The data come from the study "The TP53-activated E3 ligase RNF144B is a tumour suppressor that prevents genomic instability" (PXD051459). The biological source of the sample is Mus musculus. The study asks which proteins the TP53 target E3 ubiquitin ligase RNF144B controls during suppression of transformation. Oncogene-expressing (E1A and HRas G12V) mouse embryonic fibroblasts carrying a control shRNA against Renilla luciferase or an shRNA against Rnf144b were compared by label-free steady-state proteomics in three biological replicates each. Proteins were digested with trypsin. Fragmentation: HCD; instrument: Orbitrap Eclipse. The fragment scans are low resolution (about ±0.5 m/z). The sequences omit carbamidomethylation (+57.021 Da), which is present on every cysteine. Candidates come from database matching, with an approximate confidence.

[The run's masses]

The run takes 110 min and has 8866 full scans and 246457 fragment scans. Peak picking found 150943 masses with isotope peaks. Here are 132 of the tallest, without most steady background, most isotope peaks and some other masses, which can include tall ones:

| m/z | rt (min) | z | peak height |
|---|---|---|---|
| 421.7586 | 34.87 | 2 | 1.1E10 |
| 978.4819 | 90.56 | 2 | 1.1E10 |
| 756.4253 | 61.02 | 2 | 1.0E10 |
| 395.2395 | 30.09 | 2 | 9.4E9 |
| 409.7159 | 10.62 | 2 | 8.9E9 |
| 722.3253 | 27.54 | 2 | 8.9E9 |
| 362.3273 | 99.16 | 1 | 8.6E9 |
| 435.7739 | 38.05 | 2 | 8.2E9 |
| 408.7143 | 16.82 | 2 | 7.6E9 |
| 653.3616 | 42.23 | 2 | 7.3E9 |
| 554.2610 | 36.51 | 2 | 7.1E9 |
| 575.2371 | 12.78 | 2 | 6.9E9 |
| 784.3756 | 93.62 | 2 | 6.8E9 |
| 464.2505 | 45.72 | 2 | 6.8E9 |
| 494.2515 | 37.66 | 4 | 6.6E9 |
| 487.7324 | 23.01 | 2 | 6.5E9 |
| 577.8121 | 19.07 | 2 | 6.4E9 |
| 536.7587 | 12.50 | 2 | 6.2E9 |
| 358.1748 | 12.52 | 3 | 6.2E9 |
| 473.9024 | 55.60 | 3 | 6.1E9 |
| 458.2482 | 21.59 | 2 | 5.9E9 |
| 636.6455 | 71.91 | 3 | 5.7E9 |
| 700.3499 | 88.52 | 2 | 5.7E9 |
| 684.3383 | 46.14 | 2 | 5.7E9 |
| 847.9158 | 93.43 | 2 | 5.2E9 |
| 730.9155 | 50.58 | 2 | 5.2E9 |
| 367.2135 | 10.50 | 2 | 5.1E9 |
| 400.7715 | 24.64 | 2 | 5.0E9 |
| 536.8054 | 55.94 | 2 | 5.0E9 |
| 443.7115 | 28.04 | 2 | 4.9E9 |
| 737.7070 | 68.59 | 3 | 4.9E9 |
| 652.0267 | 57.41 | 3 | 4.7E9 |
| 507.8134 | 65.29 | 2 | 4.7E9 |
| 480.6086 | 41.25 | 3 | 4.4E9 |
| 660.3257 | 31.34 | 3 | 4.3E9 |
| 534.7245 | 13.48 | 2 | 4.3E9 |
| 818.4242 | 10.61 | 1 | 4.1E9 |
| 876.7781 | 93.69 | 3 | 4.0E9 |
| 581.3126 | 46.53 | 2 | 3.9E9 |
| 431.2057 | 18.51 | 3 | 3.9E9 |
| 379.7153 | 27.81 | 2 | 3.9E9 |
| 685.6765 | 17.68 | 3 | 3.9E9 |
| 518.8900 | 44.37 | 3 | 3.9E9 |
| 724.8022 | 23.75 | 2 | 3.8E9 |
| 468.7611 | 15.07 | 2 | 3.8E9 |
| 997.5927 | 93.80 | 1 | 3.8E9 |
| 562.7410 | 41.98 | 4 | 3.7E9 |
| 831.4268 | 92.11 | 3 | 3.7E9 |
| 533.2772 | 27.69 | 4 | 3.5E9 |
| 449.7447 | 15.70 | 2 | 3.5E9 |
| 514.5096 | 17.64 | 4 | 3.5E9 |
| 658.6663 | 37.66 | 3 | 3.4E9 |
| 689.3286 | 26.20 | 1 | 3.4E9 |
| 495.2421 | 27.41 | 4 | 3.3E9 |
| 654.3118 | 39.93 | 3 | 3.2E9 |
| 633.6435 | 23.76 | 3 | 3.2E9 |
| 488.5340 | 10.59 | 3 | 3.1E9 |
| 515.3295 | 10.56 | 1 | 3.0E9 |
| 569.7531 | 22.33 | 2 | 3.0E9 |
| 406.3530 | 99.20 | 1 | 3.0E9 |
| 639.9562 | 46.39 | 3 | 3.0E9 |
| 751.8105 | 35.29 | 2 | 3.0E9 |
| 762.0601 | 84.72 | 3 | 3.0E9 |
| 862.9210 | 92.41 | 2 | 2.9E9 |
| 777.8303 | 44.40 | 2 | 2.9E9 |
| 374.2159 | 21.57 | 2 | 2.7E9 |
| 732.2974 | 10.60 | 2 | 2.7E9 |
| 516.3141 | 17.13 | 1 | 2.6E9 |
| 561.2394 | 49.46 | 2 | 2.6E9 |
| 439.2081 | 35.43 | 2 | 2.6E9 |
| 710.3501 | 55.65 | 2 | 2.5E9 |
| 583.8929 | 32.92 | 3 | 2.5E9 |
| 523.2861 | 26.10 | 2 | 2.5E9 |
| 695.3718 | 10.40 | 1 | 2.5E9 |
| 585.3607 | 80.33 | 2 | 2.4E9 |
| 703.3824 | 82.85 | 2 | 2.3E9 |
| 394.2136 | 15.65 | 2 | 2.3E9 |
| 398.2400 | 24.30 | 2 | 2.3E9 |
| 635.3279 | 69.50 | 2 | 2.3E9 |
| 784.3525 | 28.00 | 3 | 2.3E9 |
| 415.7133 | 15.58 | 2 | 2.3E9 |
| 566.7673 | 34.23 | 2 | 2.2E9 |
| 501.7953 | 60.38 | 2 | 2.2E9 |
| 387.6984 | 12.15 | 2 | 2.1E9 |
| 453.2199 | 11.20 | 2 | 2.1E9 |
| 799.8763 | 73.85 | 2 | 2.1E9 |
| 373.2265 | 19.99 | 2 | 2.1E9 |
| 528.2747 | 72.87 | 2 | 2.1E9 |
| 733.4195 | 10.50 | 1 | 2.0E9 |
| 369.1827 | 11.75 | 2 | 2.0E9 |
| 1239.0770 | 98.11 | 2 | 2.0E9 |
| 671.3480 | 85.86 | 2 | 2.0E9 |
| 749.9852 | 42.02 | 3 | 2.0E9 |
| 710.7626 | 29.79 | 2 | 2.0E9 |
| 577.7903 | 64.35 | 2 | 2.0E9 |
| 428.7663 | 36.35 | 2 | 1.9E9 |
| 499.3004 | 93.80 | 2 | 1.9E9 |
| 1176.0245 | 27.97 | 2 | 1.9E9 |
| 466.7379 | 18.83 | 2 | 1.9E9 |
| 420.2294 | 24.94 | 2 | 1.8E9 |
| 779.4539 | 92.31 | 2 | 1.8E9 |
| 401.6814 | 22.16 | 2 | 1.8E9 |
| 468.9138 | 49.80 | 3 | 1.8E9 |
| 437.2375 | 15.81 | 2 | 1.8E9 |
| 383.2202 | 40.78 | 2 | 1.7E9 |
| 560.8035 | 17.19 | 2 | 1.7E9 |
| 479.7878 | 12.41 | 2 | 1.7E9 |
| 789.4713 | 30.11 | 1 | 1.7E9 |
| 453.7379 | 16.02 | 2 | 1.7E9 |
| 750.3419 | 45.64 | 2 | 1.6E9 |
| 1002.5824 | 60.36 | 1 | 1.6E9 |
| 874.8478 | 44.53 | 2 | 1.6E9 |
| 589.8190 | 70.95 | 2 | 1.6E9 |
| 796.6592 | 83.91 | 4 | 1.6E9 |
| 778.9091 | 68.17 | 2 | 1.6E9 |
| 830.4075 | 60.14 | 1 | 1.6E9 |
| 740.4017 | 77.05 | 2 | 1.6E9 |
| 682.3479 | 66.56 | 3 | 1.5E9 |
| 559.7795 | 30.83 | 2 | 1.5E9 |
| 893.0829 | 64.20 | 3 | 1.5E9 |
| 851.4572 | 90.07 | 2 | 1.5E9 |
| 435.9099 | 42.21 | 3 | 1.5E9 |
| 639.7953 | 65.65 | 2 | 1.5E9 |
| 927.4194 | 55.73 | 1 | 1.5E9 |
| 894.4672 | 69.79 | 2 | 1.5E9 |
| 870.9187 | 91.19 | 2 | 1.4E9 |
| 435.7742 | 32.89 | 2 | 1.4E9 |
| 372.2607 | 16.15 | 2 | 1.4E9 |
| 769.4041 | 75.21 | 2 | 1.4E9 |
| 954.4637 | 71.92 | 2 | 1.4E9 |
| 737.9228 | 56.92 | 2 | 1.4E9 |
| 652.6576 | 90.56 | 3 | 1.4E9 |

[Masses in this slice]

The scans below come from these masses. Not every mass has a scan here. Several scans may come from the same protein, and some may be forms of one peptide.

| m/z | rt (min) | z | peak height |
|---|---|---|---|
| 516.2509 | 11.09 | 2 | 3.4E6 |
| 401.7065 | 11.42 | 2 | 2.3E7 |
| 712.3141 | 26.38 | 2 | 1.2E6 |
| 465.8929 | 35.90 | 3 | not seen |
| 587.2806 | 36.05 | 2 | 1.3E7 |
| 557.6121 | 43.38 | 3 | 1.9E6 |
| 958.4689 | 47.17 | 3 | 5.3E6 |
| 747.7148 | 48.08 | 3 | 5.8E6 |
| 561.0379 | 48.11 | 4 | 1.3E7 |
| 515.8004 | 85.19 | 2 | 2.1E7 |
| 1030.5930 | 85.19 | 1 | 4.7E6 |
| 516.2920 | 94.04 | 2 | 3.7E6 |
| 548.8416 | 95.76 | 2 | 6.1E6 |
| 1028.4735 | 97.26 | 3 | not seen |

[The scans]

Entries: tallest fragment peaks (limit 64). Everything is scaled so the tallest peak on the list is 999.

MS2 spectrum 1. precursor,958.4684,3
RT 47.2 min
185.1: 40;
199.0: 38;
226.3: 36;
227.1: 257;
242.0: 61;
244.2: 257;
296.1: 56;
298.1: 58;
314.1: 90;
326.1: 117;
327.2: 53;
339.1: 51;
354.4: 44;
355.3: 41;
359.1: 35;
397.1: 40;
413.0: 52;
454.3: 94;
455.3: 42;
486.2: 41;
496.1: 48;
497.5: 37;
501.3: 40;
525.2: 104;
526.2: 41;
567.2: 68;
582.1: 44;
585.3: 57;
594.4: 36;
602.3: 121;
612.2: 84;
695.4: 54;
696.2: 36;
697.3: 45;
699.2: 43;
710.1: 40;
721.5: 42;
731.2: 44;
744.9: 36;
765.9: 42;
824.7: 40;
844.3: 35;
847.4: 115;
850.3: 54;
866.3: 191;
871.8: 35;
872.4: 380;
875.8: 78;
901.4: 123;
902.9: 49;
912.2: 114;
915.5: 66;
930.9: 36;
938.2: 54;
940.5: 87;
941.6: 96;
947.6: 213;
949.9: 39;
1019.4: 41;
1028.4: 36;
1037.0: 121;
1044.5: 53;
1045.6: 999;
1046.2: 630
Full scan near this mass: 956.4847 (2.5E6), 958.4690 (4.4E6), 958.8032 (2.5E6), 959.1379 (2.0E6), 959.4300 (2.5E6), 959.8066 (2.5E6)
First choice: ATSPEVQAPVAEGQQAQHEALETEQPK
Chance of being right: 99%
Source protein: Nik-related protein kinase (Nrk, Q9R0G8)
Annotation: 227.1 (y2-NH3), 244.2 (y2), 486.2 (b5), 501.3 (y4), 602.3 (y5), 695.4 (b7-H2O), 731.2 (y6), 872.4 (y24(3+)), 901.4 (y25(3+)), 912.2 (y16(2+)), 947.6 (y17(2+)), 1037.0 (y19-NH3(2+) or y19-H2O(2+)), 1044.5 (y9), 1045.6 (y19(2+))

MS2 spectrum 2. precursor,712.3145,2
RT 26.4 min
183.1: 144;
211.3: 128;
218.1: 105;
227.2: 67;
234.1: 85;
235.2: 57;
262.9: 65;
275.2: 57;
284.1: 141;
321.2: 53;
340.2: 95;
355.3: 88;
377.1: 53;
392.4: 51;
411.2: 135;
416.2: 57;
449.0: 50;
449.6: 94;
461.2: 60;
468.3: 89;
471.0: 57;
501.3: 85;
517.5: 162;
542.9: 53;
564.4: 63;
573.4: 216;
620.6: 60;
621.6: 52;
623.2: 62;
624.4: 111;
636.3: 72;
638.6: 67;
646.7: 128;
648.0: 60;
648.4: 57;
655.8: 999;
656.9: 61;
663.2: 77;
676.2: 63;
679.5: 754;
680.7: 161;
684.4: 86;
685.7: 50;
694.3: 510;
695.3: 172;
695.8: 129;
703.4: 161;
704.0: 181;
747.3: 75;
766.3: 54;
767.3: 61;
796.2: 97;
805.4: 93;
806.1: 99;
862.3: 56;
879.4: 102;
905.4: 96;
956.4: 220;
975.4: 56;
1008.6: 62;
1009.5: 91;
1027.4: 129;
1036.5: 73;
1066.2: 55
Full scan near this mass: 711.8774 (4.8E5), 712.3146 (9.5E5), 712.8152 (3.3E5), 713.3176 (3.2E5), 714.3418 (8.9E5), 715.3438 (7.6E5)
First choice: LPEGACTMDQSSK
Chance of being right: 99%
Source protein: Tonsoku-like protein (Tonsl, Q6NZL6)
Annotation: 183.1 (a2), 211.3 (b2), 234.1 (y2), 321.2 (y3), 340.2 (b3), 468.3 (b5), 542.9 (y10(2+)), 564.4 (y5), 646.7 (y12-H2O(2+)), 655.8 (y12(2+)), 695.3 (y6), 703.4 (p-H2O(2+)), 796.2 (y7), 956.4 (y8), 975.4 (b9), 1009.5 (y9-H2O), 1027.4 (y9)

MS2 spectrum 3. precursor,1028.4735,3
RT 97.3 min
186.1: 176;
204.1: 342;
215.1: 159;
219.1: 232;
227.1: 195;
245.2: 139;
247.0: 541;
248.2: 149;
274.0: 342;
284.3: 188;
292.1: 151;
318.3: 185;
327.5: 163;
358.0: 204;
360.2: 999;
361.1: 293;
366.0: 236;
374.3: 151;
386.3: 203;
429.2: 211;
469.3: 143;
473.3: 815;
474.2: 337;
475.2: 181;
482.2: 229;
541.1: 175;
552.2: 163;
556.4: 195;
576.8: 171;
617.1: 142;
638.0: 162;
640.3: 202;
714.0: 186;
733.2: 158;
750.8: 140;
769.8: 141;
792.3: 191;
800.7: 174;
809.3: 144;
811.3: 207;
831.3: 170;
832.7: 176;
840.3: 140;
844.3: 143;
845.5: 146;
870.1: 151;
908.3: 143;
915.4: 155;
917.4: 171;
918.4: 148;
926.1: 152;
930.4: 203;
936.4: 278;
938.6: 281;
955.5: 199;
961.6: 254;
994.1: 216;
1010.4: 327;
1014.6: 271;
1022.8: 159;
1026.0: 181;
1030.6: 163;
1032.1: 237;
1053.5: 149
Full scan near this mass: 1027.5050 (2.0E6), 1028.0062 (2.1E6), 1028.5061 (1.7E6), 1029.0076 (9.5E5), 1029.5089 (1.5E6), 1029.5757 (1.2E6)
First choice: no confident match

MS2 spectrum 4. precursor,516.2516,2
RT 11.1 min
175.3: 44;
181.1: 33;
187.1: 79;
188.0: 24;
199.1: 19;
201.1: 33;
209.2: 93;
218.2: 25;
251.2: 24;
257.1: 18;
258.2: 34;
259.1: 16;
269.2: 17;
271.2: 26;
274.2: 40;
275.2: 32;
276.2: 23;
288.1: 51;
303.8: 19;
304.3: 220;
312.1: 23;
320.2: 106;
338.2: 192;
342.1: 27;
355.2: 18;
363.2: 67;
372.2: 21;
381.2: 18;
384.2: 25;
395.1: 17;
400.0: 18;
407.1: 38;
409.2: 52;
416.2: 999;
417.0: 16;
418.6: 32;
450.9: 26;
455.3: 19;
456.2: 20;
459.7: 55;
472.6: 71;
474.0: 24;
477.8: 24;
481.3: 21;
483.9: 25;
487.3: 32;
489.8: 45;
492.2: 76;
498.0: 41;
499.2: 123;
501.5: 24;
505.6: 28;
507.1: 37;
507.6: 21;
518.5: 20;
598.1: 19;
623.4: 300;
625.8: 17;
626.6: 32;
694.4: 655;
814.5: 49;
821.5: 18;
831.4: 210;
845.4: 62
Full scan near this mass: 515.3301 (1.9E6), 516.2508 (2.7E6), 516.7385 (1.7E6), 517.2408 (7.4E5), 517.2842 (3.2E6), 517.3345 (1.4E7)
First choice: SLHAMESTR
Chance of being right: 99%
Source protein: Structural maintenance of chromosomes protein 3 (Smc3, Q9CW03)
Annotation: 175.3 (y1), 201.1 (b2), 258.2 (y2-H2O), 276.2 (y2), 320.2 (b3-H2O), 338.2 (b3), 363.2 (y3), 409.2 (b4), 416.2 (y7(2+)), 492.2 (y4), 623.4 (y5), 694.4 (y6), 814.5 (y7-NH3), 831.4 (y7)

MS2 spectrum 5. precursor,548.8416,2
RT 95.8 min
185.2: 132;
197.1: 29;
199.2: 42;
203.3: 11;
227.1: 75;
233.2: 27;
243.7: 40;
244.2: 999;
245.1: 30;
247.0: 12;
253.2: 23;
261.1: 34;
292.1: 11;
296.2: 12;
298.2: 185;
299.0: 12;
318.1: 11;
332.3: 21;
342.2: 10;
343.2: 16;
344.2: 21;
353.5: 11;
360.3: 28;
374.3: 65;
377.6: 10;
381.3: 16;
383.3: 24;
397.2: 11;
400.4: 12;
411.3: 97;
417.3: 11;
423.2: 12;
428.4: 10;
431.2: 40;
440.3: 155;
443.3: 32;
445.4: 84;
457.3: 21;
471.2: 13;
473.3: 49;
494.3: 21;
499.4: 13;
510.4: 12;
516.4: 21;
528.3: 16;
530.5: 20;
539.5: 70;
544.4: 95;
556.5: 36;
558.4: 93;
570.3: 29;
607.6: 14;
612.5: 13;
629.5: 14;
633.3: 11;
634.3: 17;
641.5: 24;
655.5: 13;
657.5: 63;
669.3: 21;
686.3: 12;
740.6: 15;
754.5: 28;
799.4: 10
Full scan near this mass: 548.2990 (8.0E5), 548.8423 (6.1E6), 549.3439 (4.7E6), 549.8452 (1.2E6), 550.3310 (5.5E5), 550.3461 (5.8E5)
First choice: DKVPLLAVNK
Chance of being right: 99%
Source protein: ATP-binding cassette sub-family A member 17 (Abca17, E9PX95)
Annotation: 227.1 (b2-NH3), 244.2 (b2), 261.1 (y2), 360.3 (y3), 431.2 (y4), 440.3 (b4), 544.4 (y5), 657.5 (y6), 754.5 (y7)

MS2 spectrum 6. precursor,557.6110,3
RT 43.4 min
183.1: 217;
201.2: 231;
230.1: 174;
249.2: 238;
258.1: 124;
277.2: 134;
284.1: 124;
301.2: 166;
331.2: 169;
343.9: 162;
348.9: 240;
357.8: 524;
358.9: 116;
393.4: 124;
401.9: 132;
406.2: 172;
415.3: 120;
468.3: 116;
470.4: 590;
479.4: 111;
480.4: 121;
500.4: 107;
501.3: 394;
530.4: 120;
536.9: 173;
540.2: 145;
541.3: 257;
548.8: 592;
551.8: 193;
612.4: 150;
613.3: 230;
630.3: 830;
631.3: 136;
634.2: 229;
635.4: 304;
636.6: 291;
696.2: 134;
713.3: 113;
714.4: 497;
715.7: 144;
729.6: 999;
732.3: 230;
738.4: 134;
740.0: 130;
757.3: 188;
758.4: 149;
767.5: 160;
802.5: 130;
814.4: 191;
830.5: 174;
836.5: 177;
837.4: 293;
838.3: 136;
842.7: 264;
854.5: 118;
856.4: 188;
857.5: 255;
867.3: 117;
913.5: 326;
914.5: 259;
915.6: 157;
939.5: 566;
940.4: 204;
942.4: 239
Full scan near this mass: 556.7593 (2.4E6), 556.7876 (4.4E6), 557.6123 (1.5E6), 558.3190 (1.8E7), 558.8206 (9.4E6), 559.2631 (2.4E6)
First choice: YHTQTTPLVEYYR
Chance of being right: 99%
Source protein: Adenylate kinase 2, mitochondrial (Ak2, Q9WTP6)
Annotation: 301.2 (b2), 357.8 (b6-H2O(2+)), 415.3 (b7(2+)), 470.4 (y7(2+)), 501.3 (y3), 530.4 (b4), 551.8 (p-H2O(3+)), 613.3 (b5-H2O or y4-NH3), 630.3 (y4), 635.4 (y10(2+)), 729.6 (y5), 732.3 (b6), 939.5 (y7), 940.4 (y7 M+1), 942.4 (b8)

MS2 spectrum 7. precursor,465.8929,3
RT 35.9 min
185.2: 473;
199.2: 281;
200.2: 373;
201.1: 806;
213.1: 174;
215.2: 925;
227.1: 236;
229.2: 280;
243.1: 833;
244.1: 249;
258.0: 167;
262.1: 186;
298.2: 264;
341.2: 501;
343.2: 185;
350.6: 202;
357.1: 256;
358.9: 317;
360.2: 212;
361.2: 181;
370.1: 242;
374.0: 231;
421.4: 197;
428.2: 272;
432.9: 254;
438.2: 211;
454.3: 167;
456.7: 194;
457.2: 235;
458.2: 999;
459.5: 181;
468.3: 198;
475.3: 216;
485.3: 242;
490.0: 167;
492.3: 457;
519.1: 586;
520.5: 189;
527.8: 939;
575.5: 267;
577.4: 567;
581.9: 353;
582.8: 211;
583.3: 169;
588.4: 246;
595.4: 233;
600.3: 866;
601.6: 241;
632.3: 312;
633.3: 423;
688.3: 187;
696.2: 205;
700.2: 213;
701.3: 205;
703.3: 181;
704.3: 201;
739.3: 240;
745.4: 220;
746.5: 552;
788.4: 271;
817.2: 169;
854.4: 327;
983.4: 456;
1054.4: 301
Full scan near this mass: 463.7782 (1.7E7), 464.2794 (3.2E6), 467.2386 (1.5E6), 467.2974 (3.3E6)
First choice: LEVAEDSGHPWR
Chance of being right: 99%
Source protein: Thioredoxin domain-containing protein 15 (Txndc15, Q6P6J9)
Annotation: 215.2 (a2), 243.1 (b2), 298.2 (y4(2+)), 361.2 (y2), 370.1 (y6(2+)), 458.2 (y3), 492.3 (y8(2+)), 527.8 (y9(2+)), 577.4 (y10(2+)), 595.4 (y4), 739.3 (y6), 854.4 (y7), 983.4 (y8), 1054.4 (y9)

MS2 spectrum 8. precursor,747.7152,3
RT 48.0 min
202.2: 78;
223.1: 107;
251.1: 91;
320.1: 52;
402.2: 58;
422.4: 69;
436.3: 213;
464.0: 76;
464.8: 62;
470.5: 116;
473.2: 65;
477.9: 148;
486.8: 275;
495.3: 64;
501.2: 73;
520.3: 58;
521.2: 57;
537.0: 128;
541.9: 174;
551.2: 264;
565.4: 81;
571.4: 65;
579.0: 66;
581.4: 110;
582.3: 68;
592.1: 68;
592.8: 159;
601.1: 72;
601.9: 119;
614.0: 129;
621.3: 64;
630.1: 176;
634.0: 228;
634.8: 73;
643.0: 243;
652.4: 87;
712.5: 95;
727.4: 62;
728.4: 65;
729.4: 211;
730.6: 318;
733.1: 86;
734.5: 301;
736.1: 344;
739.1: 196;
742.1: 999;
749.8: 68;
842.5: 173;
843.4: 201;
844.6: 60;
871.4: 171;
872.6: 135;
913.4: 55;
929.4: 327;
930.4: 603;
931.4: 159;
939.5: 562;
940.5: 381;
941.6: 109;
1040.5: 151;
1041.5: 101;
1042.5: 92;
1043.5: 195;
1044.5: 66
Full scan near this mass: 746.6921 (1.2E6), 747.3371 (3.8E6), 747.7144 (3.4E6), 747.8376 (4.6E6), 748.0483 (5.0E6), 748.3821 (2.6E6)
Relative to scan 6, this peptide measures about 570.31 Da heavier. The peaks in common include that scan's y3, y4, y5, y7 and y7(2+).
First choice: TRLEAYHTQTTPLVEYYR
Chance of being right: 99%
Source protein: Adenylate kinase 2, mitochondrial (Ak2, Q9WTP6)
Annotation: 320.1 (y2-H2O), 436.3 (b7(2+)), 470.5 (y7(2+)), 486.8 (b8(2+)), 501.2 (y3), 541.9 (b9-H2O(2+)), 551.2 (b9(2+)), 581.4 (y14(3+) or b15(3+)), 630.1 (y4), 643.0 (b11-H2O(2+)), 729.4 (y5), 734.5 (b6), 742.1 (p-H2O(3+)), 842.5 (y6), 843.4 (a7), 871.4 (b7 or y14(2+)), 939.5 (y7), 940.5 (y7 M+1), 1040.5 (y8), 1041.5 (y8 M+1)

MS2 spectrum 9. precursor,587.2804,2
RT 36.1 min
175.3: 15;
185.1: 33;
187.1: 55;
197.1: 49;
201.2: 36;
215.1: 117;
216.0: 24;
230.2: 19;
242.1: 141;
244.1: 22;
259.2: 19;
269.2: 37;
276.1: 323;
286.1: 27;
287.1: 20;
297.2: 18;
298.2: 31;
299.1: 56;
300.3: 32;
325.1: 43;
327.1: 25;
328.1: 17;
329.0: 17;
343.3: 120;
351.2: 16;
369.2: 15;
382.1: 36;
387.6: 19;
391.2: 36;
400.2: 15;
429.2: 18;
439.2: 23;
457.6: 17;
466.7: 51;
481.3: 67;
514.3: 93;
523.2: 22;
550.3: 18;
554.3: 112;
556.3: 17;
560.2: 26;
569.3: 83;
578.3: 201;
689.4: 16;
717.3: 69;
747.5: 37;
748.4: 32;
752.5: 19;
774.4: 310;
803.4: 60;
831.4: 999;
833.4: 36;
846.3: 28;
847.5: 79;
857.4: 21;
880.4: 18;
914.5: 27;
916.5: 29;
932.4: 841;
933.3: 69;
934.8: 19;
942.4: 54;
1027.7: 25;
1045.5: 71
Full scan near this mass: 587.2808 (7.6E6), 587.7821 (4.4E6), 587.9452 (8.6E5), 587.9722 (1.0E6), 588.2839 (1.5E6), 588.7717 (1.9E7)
First choice: GALTGGYYDTR
Chance of being right: 99%
Source protein: Structural maintenance of chromosomes protein 3 (Smc3, Q9CW03)
Annotation: 242.1 (b3), 276.1 (y2), 325.1 (b4-H2O), 343.3 (b4), 391.2 (y3), 400.2 (b5), 439.2 (b6-H2O), 466.7 (y8(2+)), 514.3 (y9-H2O(2+)), 554.3 (y4), 578.3 (p-H2O(2+)), 717.3 (y5), 774.4 (y6), 831.4 (y7), 880.4 (b9-H2O), 914.5 (y8-H2O), 932.4 (y8), 933.3 (y8 M+1), 1045.5 (y9)

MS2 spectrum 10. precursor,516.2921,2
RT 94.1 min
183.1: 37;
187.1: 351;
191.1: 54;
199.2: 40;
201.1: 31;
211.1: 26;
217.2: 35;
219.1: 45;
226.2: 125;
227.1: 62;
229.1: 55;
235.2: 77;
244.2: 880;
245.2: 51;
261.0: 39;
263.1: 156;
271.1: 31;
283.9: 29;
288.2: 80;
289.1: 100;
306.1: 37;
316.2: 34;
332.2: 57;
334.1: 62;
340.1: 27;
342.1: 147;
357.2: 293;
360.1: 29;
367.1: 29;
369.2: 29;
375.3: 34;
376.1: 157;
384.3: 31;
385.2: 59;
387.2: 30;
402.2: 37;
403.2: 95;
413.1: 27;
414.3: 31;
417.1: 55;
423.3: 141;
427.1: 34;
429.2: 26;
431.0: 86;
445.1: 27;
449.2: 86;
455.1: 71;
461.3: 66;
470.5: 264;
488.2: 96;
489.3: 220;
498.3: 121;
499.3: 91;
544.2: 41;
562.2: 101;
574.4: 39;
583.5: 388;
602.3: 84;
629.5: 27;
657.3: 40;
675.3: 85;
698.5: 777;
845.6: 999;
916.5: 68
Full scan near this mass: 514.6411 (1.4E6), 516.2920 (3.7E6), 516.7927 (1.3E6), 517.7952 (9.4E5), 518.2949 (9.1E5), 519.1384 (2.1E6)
First choice: N(deam)AFDLLLPK
Chance of being right: 99%
Source protein: Adenylosuccinate lyase (Adsl, P54822)
Annotation: 187.1 (b2), 226.2 (y2-H2O), 244.2 (y2), 306.1 (a3), 316.2 (b3-H2O), 334.1 (b3), 357.2 (y3), 423.3 (y7(2+)), 449.2 (b4), 470.5 (y4), 544.2 (b5-H2O), 562.2 (b5), 583.5 (y5), 657.3 (b6-H2O), 675.3 (b6), 698.5 (y6), 845.6 (y7), 916.5 (y8)

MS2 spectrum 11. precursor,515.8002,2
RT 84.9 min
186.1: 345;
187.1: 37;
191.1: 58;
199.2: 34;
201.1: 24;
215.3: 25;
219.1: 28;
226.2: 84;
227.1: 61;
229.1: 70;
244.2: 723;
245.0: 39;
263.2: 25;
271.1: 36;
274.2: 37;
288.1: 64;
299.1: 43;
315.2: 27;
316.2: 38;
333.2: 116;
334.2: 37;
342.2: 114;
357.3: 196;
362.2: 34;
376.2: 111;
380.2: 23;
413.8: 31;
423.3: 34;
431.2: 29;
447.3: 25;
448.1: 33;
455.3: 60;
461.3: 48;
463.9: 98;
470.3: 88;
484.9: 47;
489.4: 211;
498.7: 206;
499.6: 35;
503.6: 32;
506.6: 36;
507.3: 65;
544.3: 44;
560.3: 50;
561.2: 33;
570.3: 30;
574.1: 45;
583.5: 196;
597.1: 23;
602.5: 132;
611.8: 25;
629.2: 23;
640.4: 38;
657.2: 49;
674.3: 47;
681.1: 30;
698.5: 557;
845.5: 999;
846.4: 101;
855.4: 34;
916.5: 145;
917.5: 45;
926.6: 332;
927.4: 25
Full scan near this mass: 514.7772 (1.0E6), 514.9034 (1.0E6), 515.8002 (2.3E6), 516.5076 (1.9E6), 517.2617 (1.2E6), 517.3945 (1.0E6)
Against scan 10, this peptide measures about 0.98 Da lighter. The peaks in common include that scan's y2, y3, y4, y5, y6, y7, y7(2+) and y8.
First choice: NAFDLLLPK
Chance of being right: 99%
Source protein: Adenylosuccinate lyase (Adsl, P54822)
Annotation: 186.1 (b2), 226.2 (y2-H2O), 244.2 (y2), 315.2 (b3-H2O), 316.2 (b3-NH3), 333.2 (b3), 357.3 (y3), 423.3 (y7(2+)), 431.2 (b4-NH3), 448.1 (b4), 470.3 (y4), 544.3 (b5-NH3), 583.5 (y5), 674.3 (b6), 698.5 (y6), 845.5 (y7), 846.4 (y7 M+1), 916.5 (y8), 917.5 (y8 M+1)

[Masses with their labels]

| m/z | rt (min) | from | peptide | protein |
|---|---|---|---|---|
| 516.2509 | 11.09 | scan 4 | SLHAMESTR | Smc3 |
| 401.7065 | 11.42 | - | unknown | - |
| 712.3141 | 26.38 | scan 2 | LPEGACTMDQSSK | Tonsl |
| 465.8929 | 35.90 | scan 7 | LEVAEDSGHPWR | Txndc15 |
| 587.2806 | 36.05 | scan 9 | GALTGGYYDTR | Smc3 |
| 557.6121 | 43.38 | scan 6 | YHTQTTPLVEYYR | Ak2 |
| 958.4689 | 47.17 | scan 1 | ATSPEVQAPVAEGQQAQHEALETEQPK | Nrk |
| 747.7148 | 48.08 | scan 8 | TRLEAYHTQTTPLVEYYR | Ak2 |
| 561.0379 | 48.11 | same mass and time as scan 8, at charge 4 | TRLEAYHTQTTPLVEYYR | Ak2 |
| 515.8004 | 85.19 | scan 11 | NAFDLLLPK | Adsl |
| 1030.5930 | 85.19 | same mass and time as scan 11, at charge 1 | NAFDLLLPK | Adsl |
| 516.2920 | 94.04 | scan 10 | N(deam)AFDLLLPK | Adsl |
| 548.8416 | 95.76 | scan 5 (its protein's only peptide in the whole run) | DKVPLLAVNK | Abca17 (rests on one peptide) |
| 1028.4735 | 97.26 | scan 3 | unknown | - |

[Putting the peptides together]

- Scans 4 and 9: 2 peptides of Structural maintenance of chromosomes protein 3 (Smc3, Q9CW03). These scans cover residues 662-672 and 766-774 of its 1217 residues.
- Scans 6 and 8: 2 peptides of Adenylate kinase 2, mitochondrial (Ak2, Q9WTP6). These scans cover residues 185-202 of its 239 residues.